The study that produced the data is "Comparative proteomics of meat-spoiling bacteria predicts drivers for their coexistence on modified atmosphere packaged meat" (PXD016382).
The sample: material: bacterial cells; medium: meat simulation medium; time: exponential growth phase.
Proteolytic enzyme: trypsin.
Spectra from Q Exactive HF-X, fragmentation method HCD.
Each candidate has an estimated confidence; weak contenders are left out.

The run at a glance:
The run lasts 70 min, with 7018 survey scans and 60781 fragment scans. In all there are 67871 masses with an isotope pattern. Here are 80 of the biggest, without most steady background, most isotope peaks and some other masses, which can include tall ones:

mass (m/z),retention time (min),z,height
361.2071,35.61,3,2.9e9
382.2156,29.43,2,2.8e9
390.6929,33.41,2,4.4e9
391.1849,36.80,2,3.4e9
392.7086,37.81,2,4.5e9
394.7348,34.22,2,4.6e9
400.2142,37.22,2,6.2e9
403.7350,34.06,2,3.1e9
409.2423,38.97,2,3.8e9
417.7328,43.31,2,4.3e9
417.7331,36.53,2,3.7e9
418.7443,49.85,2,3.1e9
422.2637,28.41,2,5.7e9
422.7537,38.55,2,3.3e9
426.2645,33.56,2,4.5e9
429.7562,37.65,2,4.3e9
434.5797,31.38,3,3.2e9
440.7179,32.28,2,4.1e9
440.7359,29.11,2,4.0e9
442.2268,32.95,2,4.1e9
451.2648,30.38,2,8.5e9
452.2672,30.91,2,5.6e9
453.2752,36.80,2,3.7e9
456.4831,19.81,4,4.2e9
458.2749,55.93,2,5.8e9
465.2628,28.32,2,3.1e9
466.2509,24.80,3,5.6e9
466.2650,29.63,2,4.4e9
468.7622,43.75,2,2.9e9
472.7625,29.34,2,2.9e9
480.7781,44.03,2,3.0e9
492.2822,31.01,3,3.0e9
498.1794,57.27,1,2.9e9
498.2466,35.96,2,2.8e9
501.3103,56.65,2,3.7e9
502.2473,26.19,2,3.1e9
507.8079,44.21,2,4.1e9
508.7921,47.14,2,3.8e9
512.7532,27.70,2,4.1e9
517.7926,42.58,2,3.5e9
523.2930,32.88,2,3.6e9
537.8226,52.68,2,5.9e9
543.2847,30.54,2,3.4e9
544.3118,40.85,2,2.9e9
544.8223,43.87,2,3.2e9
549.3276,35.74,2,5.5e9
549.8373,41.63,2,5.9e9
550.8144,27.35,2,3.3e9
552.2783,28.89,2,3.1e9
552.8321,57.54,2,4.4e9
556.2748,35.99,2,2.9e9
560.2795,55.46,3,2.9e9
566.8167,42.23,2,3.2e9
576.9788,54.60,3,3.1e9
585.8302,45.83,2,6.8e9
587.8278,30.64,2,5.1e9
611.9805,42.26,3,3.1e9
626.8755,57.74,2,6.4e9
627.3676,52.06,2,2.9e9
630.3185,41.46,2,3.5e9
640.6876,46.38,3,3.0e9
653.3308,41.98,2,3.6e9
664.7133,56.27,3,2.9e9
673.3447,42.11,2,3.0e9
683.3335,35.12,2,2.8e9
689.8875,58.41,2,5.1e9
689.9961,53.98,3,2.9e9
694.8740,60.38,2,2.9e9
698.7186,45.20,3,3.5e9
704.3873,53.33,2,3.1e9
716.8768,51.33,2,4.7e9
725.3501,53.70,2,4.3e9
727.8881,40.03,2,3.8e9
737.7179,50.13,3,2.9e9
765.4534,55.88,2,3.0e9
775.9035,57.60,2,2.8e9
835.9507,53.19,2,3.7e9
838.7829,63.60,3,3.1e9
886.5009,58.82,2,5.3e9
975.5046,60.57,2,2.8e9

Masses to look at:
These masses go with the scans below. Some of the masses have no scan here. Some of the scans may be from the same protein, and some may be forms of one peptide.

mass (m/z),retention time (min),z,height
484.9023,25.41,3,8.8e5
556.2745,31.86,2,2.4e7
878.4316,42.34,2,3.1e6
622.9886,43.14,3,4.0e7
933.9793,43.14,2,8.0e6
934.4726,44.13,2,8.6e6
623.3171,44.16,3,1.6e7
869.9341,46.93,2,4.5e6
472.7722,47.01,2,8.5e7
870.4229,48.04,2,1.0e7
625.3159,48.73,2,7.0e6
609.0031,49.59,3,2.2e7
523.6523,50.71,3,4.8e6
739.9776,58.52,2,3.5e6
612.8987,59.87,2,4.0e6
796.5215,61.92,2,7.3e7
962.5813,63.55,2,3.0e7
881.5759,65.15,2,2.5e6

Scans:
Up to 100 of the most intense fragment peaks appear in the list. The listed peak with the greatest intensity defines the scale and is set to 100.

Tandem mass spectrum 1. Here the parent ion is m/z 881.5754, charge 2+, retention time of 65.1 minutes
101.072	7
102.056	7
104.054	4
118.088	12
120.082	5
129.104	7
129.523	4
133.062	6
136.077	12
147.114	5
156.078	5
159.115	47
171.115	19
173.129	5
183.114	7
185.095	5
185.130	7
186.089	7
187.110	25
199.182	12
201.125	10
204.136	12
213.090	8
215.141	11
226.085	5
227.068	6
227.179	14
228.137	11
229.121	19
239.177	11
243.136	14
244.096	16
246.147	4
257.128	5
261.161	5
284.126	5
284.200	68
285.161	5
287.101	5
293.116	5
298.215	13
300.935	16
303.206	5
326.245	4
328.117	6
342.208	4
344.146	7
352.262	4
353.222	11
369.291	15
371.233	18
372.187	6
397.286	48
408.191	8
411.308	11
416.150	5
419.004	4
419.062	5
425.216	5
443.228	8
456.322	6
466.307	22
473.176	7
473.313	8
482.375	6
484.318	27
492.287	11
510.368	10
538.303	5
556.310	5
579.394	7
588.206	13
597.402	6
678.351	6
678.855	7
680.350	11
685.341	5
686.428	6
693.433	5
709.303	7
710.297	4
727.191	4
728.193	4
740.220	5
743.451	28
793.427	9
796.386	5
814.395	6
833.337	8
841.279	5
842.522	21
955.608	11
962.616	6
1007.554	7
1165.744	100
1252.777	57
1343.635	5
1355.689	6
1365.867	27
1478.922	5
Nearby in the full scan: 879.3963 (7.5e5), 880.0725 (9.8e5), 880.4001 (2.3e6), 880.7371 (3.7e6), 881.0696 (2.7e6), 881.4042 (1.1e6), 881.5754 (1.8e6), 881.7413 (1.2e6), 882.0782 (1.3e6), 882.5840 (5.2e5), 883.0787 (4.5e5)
Possible sequences:
1. VAIILSPIIVGGGVGLVGK (confidence 99%)
Annotated peaks:
* 1165.74 = y13
* 284.20 = b3
* 1252.78 = y14
* 397.29 = b4
* 743.45 = y9
* 1365.87 = y15
* 187.11 = y2-NH3
* 842.52 = y10
* 171.12 = b2
* 369.29 = a4
* 227.18 = int. II
* 298.22 = int. AII
* 199.18 = int. II-CO
* 204.14 = y2
* 955.61 = y11
* 201.13 = int. LS
* 510.37 = b5
* 473.31 = y5
* 183.11 = int. LS-H2O
* 579.39 = b6-H2O
* 185.13 = int. AI
* 129.10 = y1-H2O
* 686.43 = y8
* 482.38 = a5
* 597.40 = b6
* 303.21 = y3
* 147.11 = y1
* 173.13 = int. LS-CO
* 185.10 = int. SP

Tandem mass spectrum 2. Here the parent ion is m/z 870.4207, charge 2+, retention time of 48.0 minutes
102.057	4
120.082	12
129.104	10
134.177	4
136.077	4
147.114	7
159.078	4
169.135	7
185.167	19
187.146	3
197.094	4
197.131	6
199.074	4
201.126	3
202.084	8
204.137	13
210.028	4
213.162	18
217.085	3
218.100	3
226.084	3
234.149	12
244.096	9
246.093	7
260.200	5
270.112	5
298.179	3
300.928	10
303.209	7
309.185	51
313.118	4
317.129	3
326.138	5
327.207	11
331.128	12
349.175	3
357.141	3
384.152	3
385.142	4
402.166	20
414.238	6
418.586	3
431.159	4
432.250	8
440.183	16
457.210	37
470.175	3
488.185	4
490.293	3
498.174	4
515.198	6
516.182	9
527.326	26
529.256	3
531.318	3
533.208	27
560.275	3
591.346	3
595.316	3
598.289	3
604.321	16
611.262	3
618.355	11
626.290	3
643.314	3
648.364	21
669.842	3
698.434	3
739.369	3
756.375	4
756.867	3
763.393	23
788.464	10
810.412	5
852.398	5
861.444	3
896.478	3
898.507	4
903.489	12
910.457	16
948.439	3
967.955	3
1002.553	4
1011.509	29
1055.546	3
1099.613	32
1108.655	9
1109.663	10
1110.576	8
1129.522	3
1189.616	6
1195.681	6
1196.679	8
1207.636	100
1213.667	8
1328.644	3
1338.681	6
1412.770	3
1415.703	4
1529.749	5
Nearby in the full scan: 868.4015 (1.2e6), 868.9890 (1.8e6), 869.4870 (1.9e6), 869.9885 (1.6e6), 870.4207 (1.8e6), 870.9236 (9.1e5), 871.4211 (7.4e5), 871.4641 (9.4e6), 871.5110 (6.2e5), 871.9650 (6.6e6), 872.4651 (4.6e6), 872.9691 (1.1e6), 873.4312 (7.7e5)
Possible sequences:
1. ASENMPVTFN(+0.98)GTTELK (confidence 99%)
Annotated peaks:
* 1207.64 = y11
* 1011.51 = y9
* 533.21 = b5
* 763.39 = y7
* 648.36 = y6
* 402.17 = b4
* 910.46 = y8
* 604.32 = y11++
* 331.13 = int. SEN
* 120.08 = imm(F)
* 129.10 = y1-H2O
* 516.18 = b5-NH3
* 1110.58 = y10
* 147.11 = y1
* 1189.62 = y11-H2O
* 1338.68 = y12
* 515.20 = b5-H2O
* 260.20 = y2
* 270.11 = b3-H2O
* 102.06 = imm(E)
* 385.14 = b4-NH3
* 159.08 = b2
* 313.12 = int. SEN-H2O
* 384.15 = b4-H2O
* 560.28 = int. PVTFN(+0.98)
* 669.84 = y12++
* 591.35 = y5
* 298.18 = int. PVT
* 595.32 = y11-H2O++
* 490.29 = y4

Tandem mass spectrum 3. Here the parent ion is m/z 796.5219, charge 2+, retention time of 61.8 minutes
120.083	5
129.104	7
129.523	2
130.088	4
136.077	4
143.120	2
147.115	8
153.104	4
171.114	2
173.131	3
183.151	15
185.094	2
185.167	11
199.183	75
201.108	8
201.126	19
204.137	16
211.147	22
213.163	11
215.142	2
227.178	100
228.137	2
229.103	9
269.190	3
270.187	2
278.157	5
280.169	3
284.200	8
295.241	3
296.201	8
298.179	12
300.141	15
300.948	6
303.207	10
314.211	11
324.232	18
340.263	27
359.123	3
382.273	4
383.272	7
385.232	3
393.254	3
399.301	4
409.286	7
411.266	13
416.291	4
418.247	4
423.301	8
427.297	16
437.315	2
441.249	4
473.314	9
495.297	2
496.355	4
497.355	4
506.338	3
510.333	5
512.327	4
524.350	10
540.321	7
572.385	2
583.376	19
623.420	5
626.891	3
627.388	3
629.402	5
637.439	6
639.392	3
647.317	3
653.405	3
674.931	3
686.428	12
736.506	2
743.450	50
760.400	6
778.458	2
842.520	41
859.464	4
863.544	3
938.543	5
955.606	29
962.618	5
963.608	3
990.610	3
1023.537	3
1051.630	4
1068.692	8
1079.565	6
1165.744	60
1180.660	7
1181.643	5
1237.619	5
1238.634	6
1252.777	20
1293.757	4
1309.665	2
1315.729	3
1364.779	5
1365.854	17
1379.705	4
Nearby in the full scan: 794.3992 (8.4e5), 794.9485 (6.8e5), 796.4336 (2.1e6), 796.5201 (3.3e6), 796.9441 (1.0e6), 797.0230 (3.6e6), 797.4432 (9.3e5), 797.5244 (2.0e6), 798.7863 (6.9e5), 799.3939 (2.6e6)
Relative to scan 1, this peptide measures about 170.11 Da lighter. Recurring here: that scan's y5, y8, y9, y10, y11, y13, y14 and y15. Shifted by that mass: that scan's b4 to 227.18 (b2 here), b5 to 340.26 (b3 here), b6 to 427.30 (b4 here).
Possible sequences:
1. IILSPIIVGGGVGLVGK (confidence 99%)
Annotated peaks:
* 227.18 = b2
* 199.18 = a2
* 1165.74 = y13
* 743.45 = y9
* 842.52 = y10
* 955.61 = y11
* 340.26 = b3
* 211.15 = int. PI
* 1252.78 = y14
* 201.13 = int. LS
* 583.38 = y13++
* 324.23 = int. PII
* 1365.85 = y15
* 427.30 = b4
* 204.14 = y2
* 183.15 = int. PI-CO
* 411.27 = int. ILSP
* 298.18 = int. LSP
* 686.43 = y8
* 213.16 = int. IV
* 185.17 = int. IV-CO
* 314.21 = int. ILS
* 303.21 = y3
* 524.35 = b5
* 473.31 = y5
* 147.12 = y1
* 296.20 = int. ILS-H2O
* 423.30 = int. PIIV
* 1068.69 = y12
* 129.10 = y1-H2O
* 383.27 = int. IIVG
* 409.29 = b4-H2O
* 637.44 = b6
* 629.40 = y7
* 130.09 = y1-NH3
* 399.30 = a4
* 496.36 = a5
* 416.29 = y4
* 280.17 = int. LSP-H2O
* 173.13 = int. LS-CO
* 627.39 = y14++ isotope
* 626.89 = y14++
* 506.34 = b5-H2O
* 270.19 = int. IVG
* 171.11 = int. GL
* 572.39 = y6
* 185.09 = int. SP
* 143.12 = int. GL-CO

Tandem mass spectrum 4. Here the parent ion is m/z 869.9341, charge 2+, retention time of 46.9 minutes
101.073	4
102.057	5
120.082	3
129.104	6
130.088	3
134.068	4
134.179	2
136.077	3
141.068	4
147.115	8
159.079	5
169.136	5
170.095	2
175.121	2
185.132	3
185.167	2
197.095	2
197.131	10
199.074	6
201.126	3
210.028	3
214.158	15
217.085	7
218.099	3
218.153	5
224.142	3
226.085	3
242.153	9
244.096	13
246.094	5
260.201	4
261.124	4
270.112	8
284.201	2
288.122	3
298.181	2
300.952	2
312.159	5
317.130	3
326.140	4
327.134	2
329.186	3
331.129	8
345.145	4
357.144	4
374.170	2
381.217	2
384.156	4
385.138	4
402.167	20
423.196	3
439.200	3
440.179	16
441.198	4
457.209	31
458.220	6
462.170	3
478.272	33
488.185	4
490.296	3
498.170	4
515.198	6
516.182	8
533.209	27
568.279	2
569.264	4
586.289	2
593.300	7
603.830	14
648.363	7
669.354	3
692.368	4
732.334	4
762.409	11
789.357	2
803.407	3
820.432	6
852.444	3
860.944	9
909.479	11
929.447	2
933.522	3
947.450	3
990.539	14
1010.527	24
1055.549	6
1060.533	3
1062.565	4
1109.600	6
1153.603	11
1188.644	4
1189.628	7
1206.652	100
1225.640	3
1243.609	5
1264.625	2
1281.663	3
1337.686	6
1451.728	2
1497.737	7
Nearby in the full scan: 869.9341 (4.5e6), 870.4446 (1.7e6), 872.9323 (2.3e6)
Relative to scan 2, the neutral mass is about 0.97 Da lighter. Recurring here: that scan's b2, b4, b5, y1, y2, y4 and y6. Shifted by that mass: that scan's y7 to 762.41, y8 to 909.48, y9 to 1010.53, y10 to 1109.60, y11 to 1206.65.
Possible sequences:
1. ASENMPVTFNGTTELK (confidence 99%)
Annotated peaks:
* 1206.65 = y11
* 533.21 = b5
* 1010.53 = y9
* 402.17 = b4
* 603.83 = y11++
* 244.10 = int. EN
* 762.41 = y7
* 909.48 = y8
* 197.13 = int. PV
* 147.12 = y1
* 516.18 = b5-NH3
* 331.13 = int. SEN
* 270.11 = b3-H2O
* 217.09 = int. SE
* 648.36 = y6
* 1189.63 = y11-NH3
* 1109.60 = y10
* 1337.69 = y12
* 129.10 = y1-H2O
* 199.07 = int. SE-H2O
* 515.20 = b5-H2O
* 169.14 = int. PV-CO
* 246.09 = int. NM
* 159.08 = b2
* 102.06 = imm(E)
* 260.20 = y2
* 384.16 = b4-H2O
* 385.14 = b4-NH3
* 1188.64 = y11-H2O
* 141.07 = b2-H2O
* 226.09 = int. EN-H2O
* 669.35 = y12++
* 120.08 = imm(F)
* 201.13 = int. VT
* 130.09 = y1-NH3
* 218.10 = int. NM-CO
* 490.30 = y4
* 288.12 = b3
* 462.17 = int. SENM
* 298.18 = int. PVT
* 374.17 = a4
* 1451.73 = y13

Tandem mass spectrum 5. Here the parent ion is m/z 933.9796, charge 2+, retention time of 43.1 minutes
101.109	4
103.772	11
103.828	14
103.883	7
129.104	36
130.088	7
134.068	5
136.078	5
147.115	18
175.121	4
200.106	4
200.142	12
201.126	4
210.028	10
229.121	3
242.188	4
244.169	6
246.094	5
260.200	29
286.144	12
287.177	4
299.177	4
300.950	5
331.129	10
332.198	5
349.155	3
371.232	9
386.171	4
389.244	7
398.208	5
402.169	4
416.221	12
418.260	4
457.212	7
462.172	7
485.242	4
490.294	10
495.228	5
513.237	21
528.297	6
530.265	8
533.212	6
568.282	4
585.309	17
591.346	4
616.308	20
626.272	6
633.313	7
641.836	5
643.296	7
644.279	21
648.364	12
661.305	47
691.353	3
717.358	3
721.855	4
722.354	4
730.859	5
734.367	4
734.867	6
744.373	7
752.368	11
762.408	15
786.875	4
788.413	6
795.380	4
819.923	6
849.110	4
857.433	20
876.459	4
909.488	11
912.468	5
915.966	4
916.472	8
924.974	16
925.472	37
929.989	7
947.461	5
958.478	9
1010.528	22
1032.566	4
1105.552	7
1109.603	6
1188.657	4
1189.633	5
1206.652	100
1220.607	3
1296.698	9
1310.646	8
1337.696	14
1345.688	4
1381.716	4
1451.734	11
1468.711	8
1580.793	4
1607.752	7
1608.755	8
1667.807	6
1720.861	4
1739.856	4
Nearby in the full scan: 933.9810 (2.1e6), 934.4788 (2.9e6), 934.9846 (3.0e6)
Relative to scan 4, the neutral mass is about 128.09 Da heavier. Shared peaks include that scan's y6, y7, y8, y9, y10, y11, y12 and y13. Moved by the same mass: that scan's b2 to 287.18 (b3 here), b3 to 416.22 (b4 here), b4 to 530.27 (b5 here), b5 to 661.31 (b6 here).
Possible sequences:
1. KASENMPVTFNGTTELK (confidence 99%)
Annotated peaks:
* 1206.65 = y11
* 661.31 = b6
* 925.47 = precursor-NH3++
* 129.10 = y1-H2O
* 260.20 = y2
* 1010.53 = y9
* 644.28 = b6-NH3
* 513.24 = b5-NH3
* 857.43 = b8
* 147.12 = y1
* 924.97 = precursor-H2O++
* 762.41 = y7
* 1337.70 = y12
* 416.22 = b4
* 200.14 = b2
* 648.36 = y6
* 909.49 = y8
* 1451.73 = y13
* 490.29 = y4
* 331.13 = int. SEN
* 371.23 = y3-H2O
* 958.48 = b9
* 530.27 = b5
* 1608.76 = b15 isotope
* 643.30 = b6-H2O
* 633.31 = a6
* 130.09 = y1-NH3
* 1607.75 = b15
* 462.17 = int. SENM
* 389.24 = y3
* 1105.55 = b10
* 1109.60 = y10
* 1667.81 = y15
* 246.09 = int. NM
* 1189.63 = y11-NH3
* 398.21 = b4-H2O
* 730.86 = b14-H2O++
* 591.35 = y5
* 402.17 = int. ASEN
* 242.19 = y2-H2O
* 287.18 = b3
* 201.13 = int. VT
* 795.38 = b15-H2O++
* 1580.79 = y14
* 1720.86 = b16
* 101.11 = a1
* 717.36 = y13-H2O++

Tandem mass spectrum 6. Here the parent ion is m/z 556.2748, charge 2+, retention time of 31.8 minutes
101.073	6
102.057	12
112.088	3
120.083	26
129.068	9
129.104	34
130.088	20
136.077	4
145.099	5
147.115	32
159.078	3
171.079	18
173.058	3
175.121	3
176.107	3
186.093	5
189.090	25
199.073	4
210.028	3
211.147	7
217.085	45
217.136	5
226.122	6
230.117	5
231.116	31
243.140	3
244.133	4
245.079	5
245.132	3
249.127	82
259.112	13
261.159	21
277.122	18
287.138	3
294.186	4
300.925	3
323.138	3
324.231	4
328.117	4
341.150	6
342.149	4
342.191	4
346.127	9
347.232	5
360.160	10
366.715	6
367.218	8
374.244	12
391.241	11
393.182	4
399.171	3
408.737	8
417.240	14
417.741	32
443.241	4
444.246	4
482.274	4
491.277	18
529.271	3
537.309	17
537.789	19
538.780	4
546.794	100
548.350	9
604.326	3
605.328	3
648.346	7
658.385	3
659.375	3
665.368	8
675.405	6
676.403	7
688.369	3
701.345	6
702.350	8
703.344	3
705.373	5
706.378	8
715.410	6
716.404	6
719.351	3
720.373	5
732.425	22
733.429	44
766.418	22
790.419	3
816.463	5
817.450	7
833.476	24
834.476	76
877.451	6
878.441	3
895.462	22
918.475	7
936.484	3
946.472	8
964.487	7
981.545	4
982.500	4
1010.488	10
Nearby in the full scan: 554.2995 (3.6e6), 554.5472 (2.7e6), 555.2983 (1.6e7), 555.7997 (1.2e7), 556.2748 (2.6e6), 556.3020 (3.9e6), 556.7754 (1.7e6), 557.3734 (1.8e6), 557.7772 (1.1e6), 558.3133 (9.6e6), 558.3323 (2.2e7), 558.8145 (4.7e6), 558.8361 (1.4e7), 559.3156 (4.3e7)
Possible sequences:
1. TDETQYLNK (confidence 99%)
Annotated peaks:
* 217.09 = b2
* 129.10 = y1-H2O
* 147.12 = y1
* 189.09 = a2
* 895.46 = y7
* 766.42 = y6
* 261.16 = y2
* 130.09 = y1-NH3
* 537.31 = y4
* 374.24 = y3
* 102.06 = imm(E)
* 1010.49 = y8
* 346.13 = b3
* 665.37 = y5
* 648.35 = y5-NH3
* 101.07 = imm(Q)
* 877.45 = y7-H2O
* 393.18 = int. TQY
* 136.08 = imm(Y)
* 328.12 = b3-H2O
* 244.13 = y2-NH3
* 199.07 = b2-H2O
* 878.44 = y7-NH3
Probably mixed in: EFTGQRPFK (2+), giving b2 277.12, y2 294.19, y3 391.24, y5 675.41, b6 719.35, y6 732.43, y7 833.48

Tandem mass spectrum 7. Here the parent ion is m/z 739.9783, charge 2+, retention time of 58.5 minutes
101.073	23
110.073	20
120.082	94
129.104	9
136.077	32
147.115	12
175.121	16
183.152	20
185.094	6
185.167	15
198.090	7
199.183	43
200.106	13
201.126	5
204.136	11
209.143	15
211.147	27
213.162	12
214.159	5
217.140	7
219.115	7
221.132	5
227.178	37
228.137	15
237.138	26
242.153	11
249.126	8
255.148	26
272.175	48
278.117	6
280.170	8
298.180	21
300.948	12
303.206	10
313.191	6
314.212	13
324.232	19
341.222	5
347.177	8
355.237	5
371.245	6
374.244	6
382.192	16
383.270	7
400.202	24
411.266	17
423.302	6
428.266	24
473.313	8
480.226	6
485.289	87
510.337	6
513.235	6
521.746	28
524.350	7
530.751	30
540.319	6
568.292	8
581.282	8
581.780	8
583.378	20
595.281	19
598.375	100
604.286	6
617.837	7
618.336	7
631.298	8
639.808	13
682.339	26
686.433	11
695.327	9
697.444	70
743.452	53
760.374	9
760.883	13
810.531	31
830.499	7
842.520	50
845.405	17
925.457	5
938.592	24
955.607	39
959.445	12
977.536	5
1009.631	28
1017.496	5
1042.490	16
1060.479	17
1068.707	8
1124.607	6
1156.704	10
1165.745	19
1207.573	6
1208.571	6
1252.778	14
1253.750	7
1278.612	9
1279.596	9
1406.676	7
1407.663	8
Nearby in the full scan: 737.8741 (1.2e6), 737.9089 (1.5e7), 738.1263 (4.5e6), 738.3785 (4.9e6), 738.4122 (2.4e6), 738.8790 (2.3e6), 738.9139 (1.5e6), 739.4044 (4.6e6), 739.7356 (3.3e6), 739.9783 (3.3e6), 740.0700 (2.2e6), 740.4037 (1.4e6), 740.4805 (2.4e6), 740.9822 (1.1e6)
Against scan 3, this peptide measures about 113.09 Da lighter. The peaks in common include scan 3's y5, y8, y9, y10, y11, y13, y13++ and y14. Shifted by that mass: that scan's b4 to 314.21 (b3 here), b5 to 411.27 (b4 here), b6 to 524.35 (b5 here).
Possible sequences:
1. ILSPIIVGGGVGLVGK (confidence 99%)
Annotated peaks:
* 743.45 = y9
* 842.52 = y10
* 199.18 = a2
* 955.61 = y11
* 227.18 = b2
* 298.18 = int. LSP
* 583.38 = y13++
* 324.23 = int. PII
* 1165.75 = y13
* 411.27 = b4
* 1252.78 = y14
* 314.21 = b3
* 147.12 = y1
* 686.43 = y8
* 204.14 = y2
* 303.21 = y3
* 129.10 = y1-H2O
* 280.17 = int. LSP-H2O
* 473.31 = y5
* 383.27 = a4
* 524.35 = b5
* 423.30 = int. PIIV

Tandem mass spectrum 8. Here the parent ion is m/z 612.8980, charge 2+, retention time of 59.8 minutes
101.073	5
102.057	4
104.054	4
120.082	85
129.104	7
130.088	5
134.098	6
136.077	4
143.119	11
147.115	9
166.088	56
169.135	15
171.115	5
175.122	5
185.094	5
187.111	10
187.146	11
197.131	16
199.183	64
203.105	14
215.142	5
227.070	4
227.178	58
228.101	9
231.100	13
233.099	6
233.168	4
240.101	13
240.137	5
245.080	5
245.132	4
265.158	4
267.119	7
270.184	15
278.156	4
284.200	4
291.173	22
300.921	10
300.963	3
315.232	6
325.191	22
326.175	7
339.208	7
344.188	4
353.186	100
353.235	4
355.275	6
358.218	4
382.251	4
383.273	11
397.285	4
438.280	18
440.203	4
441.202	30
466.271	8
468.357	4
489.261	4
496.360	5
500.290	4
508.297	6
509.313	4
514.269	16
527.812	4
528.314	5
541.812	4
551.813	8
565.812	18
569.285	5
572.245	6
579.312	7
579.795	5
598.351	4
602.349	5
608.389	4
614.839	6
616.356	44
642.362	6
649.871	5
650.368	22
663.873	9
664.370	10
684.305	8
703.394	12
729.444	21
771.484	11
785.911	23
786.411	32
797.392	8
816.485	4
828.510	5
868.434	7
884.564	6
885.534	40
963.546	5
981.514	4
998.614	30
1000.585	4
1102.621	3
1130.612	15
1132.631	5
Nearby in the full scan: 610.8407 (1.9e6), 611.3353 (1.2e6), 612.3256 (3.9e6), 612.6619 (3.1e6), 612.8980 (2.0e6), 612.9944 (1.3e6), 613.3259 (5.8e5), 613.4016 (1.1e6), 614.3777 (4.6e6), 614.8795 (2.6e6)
Possible sequences:
1. ILIGVLPAAVMK (confidence 99%)
Annotated peaks:
* 199.18 = a2
* 227.18 = b2
* 616.36 = y6
* 885.53 = y9
* 998.61 = y10
* 729.44 = y7
* 270.18 = int. IGV
* 383.27 = int. LIGV
* 147.12 = y1
* 339.21 = int. PAAV
* 129.10 = y1-H2O
* 828.51 = y8
* 240.14 = int. PAA
* 130.09 = y1-NH3
* 496.36 = b5
* 104.05 = imm(M)
* 284.20 = int. LIG
* 278.16 = y2
* 468.36 = a5
* 397.29 = b4

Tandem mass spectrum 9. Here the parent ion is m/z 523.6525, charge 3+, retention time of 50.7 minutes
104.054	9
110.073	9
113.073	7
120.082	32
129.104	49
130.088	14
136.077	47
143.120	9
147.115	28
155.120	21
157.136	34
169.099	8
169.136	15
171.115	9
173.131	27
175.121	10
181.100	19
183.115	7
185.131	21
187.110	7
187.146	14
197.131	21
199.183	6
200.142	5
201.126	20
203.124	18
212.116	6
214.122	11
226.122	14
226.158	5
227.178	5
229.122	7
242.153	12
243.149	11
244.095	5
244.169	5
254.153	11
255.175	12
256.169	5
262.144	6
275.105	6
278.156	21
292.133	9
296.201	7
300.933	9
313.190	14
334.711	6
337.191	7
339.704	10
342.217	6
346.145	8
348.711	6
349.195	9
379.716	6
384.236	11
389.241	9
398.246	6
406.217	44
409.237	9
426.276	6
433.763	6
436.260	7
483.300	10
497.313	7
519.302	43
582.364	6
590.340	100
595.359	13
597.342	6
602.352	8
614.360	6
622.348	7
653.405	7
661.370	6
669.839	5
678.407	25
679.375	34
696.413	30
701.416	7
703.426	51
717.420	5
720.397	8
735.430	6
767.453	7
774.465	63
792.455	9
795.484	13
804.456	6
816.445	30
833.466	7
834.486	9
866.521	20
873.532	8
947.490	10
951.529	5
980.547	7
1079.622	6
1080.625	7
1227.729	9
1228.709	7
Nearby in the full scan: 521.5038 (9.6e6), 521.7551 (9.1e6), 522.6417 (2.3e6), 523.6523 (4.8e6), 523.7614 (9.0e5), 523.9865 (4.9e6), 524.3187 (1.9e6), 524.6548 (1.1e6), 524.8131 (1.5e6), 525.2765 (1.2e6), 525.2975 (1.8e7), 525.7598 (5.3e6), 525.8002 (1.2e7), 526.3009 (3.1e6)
Possible sequences:
1. VNKPGVTVAIALGAMK (confidence 99%)
Annotated peaks:
* 590.34 = y6
* 774.47 = y8
* 703.43 = y7
* 129.10 = y1-H2O
* 406.22 = y4
* 519.30 = y5
* 157.14 = int. AI-CO
* 696.41 = b7
* 147.12 = y1
* 173.13 = int. VT-CO
* 278.16 = y2
* 185.13 = int. AI
* 201.13 = int. VT
* 866.52 = b9
* 130.09 = y1-NH3
* 313.19 = int. ALGA
* 595.36 = b6
* 795.48 = b8
* 242.15 = int. ALG
* 243.15 = int. NK
* 254.15 = int. PGV
* 214.12 = b2
* 339.70 = b7-H2O++
* 349.20 = y3
* 1227.73 = y13
* 171.12 = int. VA
* 143.12 = int. VA-CO
* 104.05 = imm(M)
* 389.24 = b8-H2O++
* 873.53 = y9
* 183.12 = int. VT-H2O
* 433.76 = b9++
* 342.22 = b3
* 348.71 = b7++
* 398.25 = b8++
* 582.36 = b12++
* 256.17 = int. AIA
* 226.16 = int. KP
Probably mixed in: VMDVQWIR (2+), giving y1 175.12, b3 346.15, y4 602.35, y5 701.42, y6 816.45, y7 947.49

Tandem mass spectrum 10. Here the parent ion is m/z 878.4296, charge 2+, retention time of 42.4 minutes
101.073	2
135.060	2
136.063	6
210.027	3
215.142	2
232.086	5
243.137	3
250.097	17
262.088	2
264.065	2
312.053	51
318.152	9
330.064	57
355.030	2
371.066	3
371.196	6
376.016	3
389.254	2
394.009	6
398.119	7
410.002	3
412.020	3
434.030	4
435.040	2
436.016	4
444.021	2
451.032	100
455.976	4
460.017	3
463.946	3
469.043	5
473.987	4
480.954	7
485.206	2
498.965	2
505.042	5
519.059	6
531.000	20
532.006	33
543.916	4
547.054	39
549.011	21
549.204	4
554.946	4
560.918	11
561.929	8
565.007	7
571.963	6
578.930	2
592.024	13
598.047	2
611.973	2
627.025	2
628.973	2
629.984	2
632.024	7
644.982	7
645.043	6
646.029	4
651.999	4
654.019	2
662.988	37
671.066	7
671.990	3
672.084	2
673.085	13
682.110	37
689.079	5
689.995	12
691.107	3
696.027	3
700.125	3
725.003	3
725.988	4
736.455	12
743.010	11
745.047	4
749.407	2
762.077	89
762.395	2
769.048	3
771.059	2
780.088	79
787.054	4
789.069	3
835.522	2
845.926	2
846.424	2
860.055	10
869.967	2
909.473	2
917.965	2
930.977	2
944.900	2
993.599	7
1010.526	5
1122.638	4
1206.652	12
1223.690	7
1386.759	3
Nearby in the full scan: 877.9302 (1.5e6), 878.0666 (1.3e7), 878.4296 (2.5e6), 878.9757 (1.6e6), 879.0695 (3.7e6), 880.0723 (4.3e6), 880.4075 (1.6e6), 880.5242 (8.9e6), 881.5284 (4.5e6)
Possible sequences:
1. ASENM(+15.99)PVTFNGTTELK via the M+1 peak (confidence 30%)
Annotated peaks:
* 1206.65 = y11
* 1010.53 = y9
* 549.20 = b5
* 846.42 = precursor-CH4SO++ isotope
* 909.47 = y8
* 485.21 = b5-CH4SO
* 845.93 = precursor-CH4SO++

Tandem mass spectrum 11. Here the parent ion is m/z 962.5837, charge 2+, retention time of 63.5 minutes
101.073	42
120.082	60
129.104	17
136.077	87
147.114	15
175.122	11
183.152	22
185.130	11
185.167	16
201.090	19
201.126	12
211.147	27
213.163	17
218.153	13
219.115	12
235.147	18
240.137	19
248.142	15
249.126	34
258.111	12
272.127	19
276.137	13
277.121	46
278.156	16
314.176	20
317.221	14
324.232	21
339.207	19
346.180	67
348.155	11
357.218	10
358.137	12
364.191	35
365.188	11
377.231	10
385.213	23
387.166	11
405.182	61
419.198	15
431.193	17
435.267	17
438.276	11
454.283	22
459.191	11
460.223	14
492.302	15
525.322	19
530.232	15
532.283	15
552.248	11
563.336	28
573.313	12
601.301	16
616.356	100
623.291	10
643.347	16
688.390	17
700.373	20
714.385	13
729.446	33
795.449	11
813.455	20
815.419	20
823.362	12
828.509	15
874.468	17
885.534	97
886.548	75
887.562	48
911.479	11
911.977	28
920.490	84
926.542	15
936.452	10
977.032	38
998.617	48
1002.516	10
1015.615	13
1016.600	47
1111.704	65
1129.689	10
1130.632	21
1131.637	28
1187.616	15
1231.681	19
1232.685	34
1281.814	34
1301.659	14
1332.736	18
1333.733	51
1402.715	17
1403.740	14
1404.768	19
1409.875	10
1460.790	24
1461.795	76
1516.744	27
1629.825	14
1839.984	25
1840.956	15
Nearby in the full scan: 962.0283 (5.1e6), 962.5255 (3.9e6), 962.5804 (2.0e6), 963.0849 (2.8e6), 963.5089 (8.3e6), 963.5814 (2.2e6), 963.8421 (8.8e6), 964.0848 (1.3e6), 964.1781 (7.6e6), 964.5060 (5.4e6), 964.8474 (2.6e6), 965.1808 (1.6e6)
Relative to scan 8, the neutral mass is about 699.37 Da heavier. Recurring here: that scan's y1, y2, y6, y7, y8, y9 and y10. Moved by the same mass: that scan's b2 to 926.54 (b10 here).
Possible sequences:
1. VLSGSAQGILIGVLPAAVMK (confidence 99%)
Annotated peaks:
* 616.36 = y6
* 885.53 = y9
* 1111.70 = y11
* 998.62 = y10
* 101.07 = imm(Q)
* 1281.81 = y13
* 729.45 = y7
* 813.46 = b9
* 700.37 = b8
* 240.14 = int. PAA
* 339.21 = b4-H2O
* 129.10 = y1-H2O
* 213.16 = b2
* 278.16 = y2
* 643.35 = b7
* 185.17 = a2
* 926.54 = b10
* 828.51 = y8
* 147.11 = y1
* 795.45 = b9-H2O
* 1409.88 = y14
* 357.22 = b4
Probably mixed in: LSYVGATTDEPLIAGLFR (2+), giving y1 175.12, b2 201.13, b3 364.19, y4 492.30, y5 563.34, y10 1130.63, y11 1231.68, y12 1332.74, y14 1460.79

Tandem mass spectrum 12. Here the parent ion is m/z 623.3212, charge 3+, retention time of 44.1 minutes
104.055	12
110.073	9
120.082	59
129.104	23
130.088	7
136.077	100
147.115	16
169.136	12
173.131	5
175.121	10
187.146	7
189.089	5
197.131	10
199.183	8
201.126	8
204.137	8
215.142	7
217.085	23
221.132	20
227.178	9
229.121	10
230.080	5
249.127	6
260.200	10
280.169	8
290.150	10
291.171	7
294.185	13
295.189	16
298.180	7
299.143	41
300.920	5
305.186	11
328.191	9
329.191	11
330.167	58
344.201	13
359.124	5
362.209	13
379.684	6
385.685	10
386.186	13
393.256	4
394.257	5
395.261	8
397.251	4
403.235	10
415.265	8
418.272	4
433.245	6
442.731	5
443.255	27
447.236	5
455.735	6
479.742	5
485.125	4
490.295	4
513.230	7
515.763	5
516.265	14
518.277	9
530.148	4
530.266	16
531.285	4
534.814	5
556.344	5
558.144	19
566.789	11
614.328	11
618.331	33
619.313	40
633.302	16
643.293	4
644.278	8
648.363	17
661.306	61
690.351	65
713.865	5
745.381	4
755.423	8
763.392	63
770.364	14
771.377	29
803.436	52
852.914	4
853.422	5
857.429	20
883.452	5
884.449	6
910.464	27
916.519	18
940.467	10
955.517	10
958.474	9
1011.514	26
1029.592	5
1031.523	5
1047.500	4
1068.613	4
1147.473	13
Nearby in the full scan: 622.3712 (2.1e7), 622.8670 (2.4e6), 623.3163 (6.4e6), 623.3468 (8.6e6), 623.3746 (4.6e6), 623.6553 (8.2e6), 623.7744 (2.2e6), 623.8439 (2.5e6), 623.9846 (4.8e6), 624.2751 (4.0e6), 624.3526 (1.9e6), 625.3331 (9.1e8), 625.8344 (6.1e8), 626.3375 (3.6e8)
Compared with scan 5, the neutral mass is about 1.00 Da heavier. The peaks in common include scan 5's b5, b6, b8, b9, y1, y2, y4 and y6. Moved by the same mass: scan 5's y7 to 763.39, y9 to 1011.51.
Possible sequences:
1. KASENMPVTFN(+0.98)GTTELK (confidence 90%)
Annotated peaks:
* 763.39 = y7
* 661.31 = b6
* 120.08 = imm(F)
* 910.46 = y8
* 1011.51 = y9
* 129.10 = y1-H2O
* 857.43 = b8
* 648.36 = y6
* 147.12 = y1
* 530.27 = b5
* 104.06 = imm(M)
* 940.47 = b9-H2O
* 260.20 = y2
* 958.47 = b9
* 280.17 = int. PVT-H2O
* 644.28 = b6-NH3
* 298.18 = int. PVT
* 130.09 = y1-NH3
* 379.68 = b7++
* 455.74 = y8++
* 479.74 = b9++
* 853.42 = b16-NH3++ isotope
* 852.91 = b16-NH3++
* 490.30 = y4
* 745.38 = y7-H2O
* 643.29 = b6-H2O

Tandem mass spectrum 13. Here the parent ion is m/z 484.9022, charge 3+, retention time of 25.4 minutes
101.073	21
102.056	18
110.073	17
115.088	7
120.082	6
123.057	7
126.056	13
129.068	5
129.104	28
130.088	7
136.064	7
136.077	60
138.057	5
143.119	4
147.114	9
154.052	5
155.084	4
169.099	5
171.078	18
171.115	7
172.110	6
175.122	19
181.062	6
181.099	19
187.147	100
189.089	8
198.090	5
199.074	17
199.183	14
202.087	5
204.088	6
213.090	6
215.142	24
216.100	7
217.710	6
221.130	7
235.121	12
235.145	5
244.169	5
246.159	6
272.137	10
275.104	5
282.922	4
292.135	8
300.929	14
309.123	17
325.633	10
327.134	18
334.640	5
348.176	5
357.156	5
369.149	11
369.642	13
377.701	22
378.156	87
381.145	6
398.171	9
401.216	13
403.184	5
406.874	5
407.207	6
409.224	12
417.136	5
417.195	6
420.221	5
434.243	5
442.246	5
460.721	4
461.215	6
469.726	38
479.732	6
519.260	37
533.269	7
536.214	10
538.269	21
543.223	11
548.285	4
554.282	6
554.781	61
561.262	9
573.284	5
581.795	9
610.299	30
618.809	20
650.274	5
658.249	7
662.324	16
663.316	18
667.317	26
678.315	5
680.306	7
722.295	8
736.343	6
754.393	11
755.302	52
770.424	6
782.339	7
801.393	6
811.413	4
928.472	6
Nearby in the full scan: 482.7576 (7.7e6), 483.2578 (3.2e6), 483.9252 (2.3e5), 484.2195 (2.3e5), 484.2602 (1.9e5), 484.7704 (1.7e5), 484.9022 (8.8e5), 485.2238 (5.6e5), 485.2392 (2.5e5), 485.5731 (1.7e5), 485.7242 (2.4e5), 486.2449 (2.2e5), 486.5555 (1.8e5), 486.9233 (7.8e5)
Possible sequences:
1. ESQAVRN(+0.98)EEYAR (confidence 99%)
Annotated peaks:
* 554.78 = y9++
* 136.08 = imm(Y)
* 469.73 = y7++
* 519.26 = y8++
* 610.30 = y10-NH3++
* 667.32 = y5
* 101.07 = imm(Q)
* 538.27 = y4
* 618.81 = y10++
* 175.12 = y1
* 327.13 = b3-H2O
* 102.06 = a1
* 199.07 = b2-H2O
* 662.32 = y11++
* 409.22 = y3
* 398.17 = b4-H2O
* 189.09 = a2
* 782.34 = y6
* 246.16 = y2
* 461.22 = y7-NH3++
* 442.25 = int. AVRN(+0.98)
* 460.72 = y7-H2O++

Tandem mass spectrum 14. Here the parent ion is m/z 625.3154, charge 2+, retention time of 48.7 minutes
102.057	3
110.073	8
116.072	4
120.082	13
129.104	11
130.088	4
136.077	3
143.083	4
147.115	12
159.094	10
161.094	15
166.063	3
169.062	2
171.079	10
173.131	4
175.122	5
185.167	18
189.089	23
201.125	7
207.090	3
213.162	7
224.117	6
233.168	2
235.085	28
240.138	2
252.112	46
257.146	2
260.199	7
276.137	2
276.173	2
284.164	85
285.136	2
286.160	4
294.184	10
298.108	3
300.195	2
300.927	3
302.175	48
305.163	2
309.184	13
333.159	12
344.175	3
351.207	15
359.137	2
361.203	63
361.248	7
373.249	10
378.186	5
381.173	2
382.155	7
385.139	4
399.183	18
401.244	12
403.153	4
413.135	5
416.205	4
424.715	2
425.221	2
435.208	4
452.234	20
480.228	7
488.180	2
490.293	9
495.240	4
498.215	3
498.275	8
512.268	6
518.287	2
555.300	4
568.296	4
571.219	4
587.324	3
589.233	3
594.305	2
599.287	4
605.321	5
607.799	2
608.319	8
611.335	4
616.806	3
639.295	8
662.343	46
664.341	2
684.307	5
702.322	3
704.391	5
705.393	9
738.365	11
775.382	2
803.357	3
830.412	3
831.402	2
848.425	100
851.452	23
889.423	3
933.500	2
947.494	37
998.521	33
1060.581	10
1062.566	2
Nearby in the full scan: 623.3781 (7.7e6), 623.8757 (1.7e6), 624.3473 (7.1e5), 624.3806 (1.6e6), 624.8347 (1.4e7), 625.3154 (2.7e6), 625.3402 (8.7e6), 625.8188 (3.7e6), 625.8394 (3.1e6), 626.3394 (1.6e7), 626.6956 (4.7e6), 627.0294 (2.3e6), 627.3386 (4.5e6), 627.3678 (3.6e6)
Possible sequences:
1. NHFLVYDWR (confidence 99%)
Annotated peaks:
* 361.20 = y2
* 252.11 = b2
* 998.52 = y7
* 235.09 = b2-NH3
* 851.45 = y6
* 399.18 = b3
* 120.08 = imm(F)
* 738.37 = y5
* 159.09 = imm(W)
* 110.07 = imm(H)
* 639.30 = y4
* 382.16 = b3-NH3
* 512.27 = b4
* 224.12 = a2
* 175.12 = y1
* 568.30 = y8++
* 495.24 = b4-NH3
* 611.34 = b5
* 616.81 = precursor-NH3++
* 344.18 = y2-NH3
* 136.08 = imm(Y)
* 889.42 = b7
* 381.17 = b3-H2O
* 594.31 = b5-NH3
Probably mixed in: TSLVWGDETIK (2+), giving y1 147.12, b2 189.09, y2 260.20, b3 302.18, y3 361.25, b4 401.24, y4 490.29, b5 587.32, y5 605.32, y6 662.34, y7 848.43, y8 947.49, y9 1060.58

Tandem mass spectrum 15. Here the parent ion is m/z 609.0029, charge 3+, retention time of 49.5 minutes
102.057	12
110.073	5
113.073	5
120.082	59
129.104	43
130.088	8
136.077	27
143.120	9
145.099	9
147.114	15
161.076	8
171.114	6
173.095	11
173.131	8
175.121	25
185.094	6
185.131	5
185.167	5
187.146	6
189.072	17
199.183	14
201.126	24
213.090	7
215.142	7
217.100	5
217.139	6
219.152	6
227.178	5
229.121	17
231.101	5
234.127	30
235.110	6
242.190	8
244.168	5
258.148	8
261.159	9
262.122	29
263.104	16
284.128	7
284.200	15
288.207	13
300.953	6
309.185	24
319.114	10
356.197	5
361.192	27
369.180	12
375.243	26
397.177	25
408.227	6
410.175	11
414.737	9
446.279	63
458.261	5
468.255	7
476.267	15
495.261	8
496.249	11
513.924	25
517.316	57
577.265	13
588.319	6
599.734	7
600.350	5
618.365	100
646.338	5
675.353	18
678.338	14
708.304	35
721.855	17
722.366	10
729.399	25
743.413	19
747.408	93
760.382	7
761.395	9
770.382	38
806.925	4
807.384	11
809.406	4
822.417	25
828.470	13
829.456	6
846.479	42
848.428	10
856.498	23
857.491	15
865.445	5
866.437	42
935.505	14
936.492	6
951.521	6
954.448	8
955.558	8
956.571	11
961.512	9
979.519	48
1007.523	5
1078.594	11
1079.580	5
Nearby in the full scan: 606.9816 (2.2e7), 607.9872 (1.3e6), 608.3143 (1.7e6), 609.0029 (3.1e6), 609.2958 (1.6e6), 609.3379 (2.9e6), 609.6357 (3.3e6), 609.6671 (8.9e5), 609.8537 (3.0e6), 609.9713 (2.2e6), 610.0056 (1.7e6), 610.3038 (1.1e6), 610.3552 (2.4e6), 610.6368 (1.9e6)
Possible sequences:
1. LKTDTYSGIVETAASIR (confidence 98%)
Annotated peaks:
* 618.37 = y6
* 747.41 = y7
* 446.28 = y4
* 517.32 = y5
* 979.52 = b9
* 866.44 = b8
* 846.48 = y8
* 136.08 = imm(Y)
* 375.24 = y3
* 729.40 = y7-H2O
* 175.12 = y1
* 828.47 = y8-H2O
* 288.21 = y2
* 102.06 = imm(E)
* 1078.59 = b10
* 848.43 = b8-H2O
* 961.51 = b9-H2O
* 414.74 = y8-H2O++
* 242.19 = b2
* 258.15 = int. SGI
* 951.52 = a9
* 829.46 = y8-NH3
* 600.35 = y6-H2O
* 646.34 = b12-NH3++
Probably mixed in: LGILFSGQGAQK (2+), giving y1 147.11, b2 171.11, b3 284.20, y6 588.32, y7 675.35, y8 822.42, y9 935.51

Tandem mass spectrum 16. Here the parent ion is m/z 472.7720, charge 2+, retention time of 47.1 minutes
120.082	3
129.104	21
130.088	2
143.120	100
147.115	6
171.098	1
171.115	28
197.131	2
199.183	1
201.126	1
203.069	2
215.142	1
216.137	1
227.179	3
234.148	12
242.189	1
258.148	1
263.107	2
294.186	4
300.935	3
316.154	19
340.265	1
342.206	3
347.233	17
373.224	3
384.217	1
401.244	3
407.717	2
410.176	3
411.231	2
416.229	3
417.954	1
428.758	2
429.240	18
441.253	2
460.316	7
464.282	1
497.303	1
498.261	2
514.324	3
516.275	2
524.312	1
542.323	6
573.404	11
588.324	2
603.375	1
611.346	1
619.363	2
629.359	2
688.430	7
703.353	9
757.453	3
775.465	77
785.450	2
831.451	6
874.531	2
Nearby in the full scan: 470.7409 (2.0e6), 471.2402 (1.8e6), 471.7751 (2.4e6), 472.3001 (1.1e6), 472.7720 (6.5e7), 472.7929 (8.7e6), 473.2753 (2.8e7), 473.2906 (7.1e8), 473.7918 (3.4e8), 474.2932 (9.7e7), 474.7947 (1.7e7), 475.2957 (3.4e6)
Possible sequences:
1. LKDFFFK (confidence 90%)
Annotated peaks:
* 129.10 = y1-H2O
* 703.35 = y5
* 147.12 = y1
* 831.45 = y6
* 294.19 = y2
* 120.08 = imm(F)
* 416.23 = y6++
* 130.09 = y1-NH3
* 407.72 = y6-NH3++
* 588.32 = y4
* 441.25 = y3
* 242.19 = b2
Probably mixed in: AVSDLLLSK (2+), giving b2 171.12, y2 234.15, b3 258.15, y3 347.23, y4 460.32, y5 573.40, y6 688.43, y7 775.47, y8 874.53

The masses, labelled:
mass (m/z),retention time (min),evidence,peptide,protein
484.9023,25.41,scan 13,ESQAVRN(+0.98)EEYAR,Membrane protein (A0A9Q3SYQ0)
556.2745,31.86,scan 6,TDETQYLNK,AAA family ATPase (A0AB35FZT0)
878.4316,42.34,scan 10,ASENM(+15.99)PVTFNGTTELK via the M+1 peak (only a guess),"Membrane protein (A0A9Q3SYQ0), if the peptide is right"
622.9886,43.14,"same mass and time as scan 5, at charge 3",KASENMPVTFNGTTELK,Membrane protein (A0A9Q3SYQ0)
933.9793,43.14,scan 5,KASENMPVTFNGTTELK,Membrane protein (A0A9Q3SYQ0)
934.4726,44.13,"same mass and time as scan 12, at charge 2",KASENMPVTFN(+0.98)GTTELK,Membrane protein (A0A9Q3SYQ0)
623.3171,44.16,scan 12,KASENMPVTFN(+0.98)GTTELK,Membrane protein (A0A9Q3SYQ0)
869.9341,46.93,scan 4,ASENMPVTFNGTTELK,Membrane protein (A0A9Q3SYQ0)
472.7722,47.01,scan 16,LKDFFFK,Membrane protein (A0A9Q3SYQ0)
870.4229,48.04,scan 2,ASENMPVTFN(+0.98)GTTELK,Membrane protein (A0A9Q3SYQ0)
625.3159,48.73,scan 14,NHFLVYDWR,AAA family ATPase (A0AB35FZT0)
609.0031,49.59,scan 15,LKTDTYSGIVETAASIR,AAA family ATPase (A0AB35FZT0)
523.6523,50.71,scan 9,VNKPGVTVAIALGAMK,Membrane protein (A0A9Q3SYQ0)
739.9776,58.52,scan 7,ILSPIIVGGGVGLVGK,Membrane protein (A0A9Q3SYQ0)
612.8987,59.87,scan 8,ILIGVLPAAVMK,Membrane protein (A0A9Q3SYQ0)
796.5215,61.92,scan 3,IILSPIIVGGGVGLVGK,Membrane protein (A0A9Q3SYQ0)
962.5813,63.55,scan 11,VLSGSAQGILIGVLPAAVMK,Membrane protein (A0A9Q3SYQ0)
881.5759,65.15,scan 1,VAIILSPIIVGGGVGLVGK,Membrane protein (A0A9Q3SYQ0)

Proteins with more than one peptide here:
- Scans 1, 2, 3, 4, 5, 7, 8, 9, 11, 12, 13 and 16: 10 peptides of Membrane protein (C122C_0986, A0A9Q3SYQ0). These scans cover residues 14-69, 190-208 and 289-304 of its 412 residues. Scan 10 may belong here too.
- Scans 6, 14 and 15: 3 peptides of AAA family ATPase (KII88_06725, A0AB35FZT0). These scans cover residues 7-15, 50-66 and 128-136 of its 789 residues.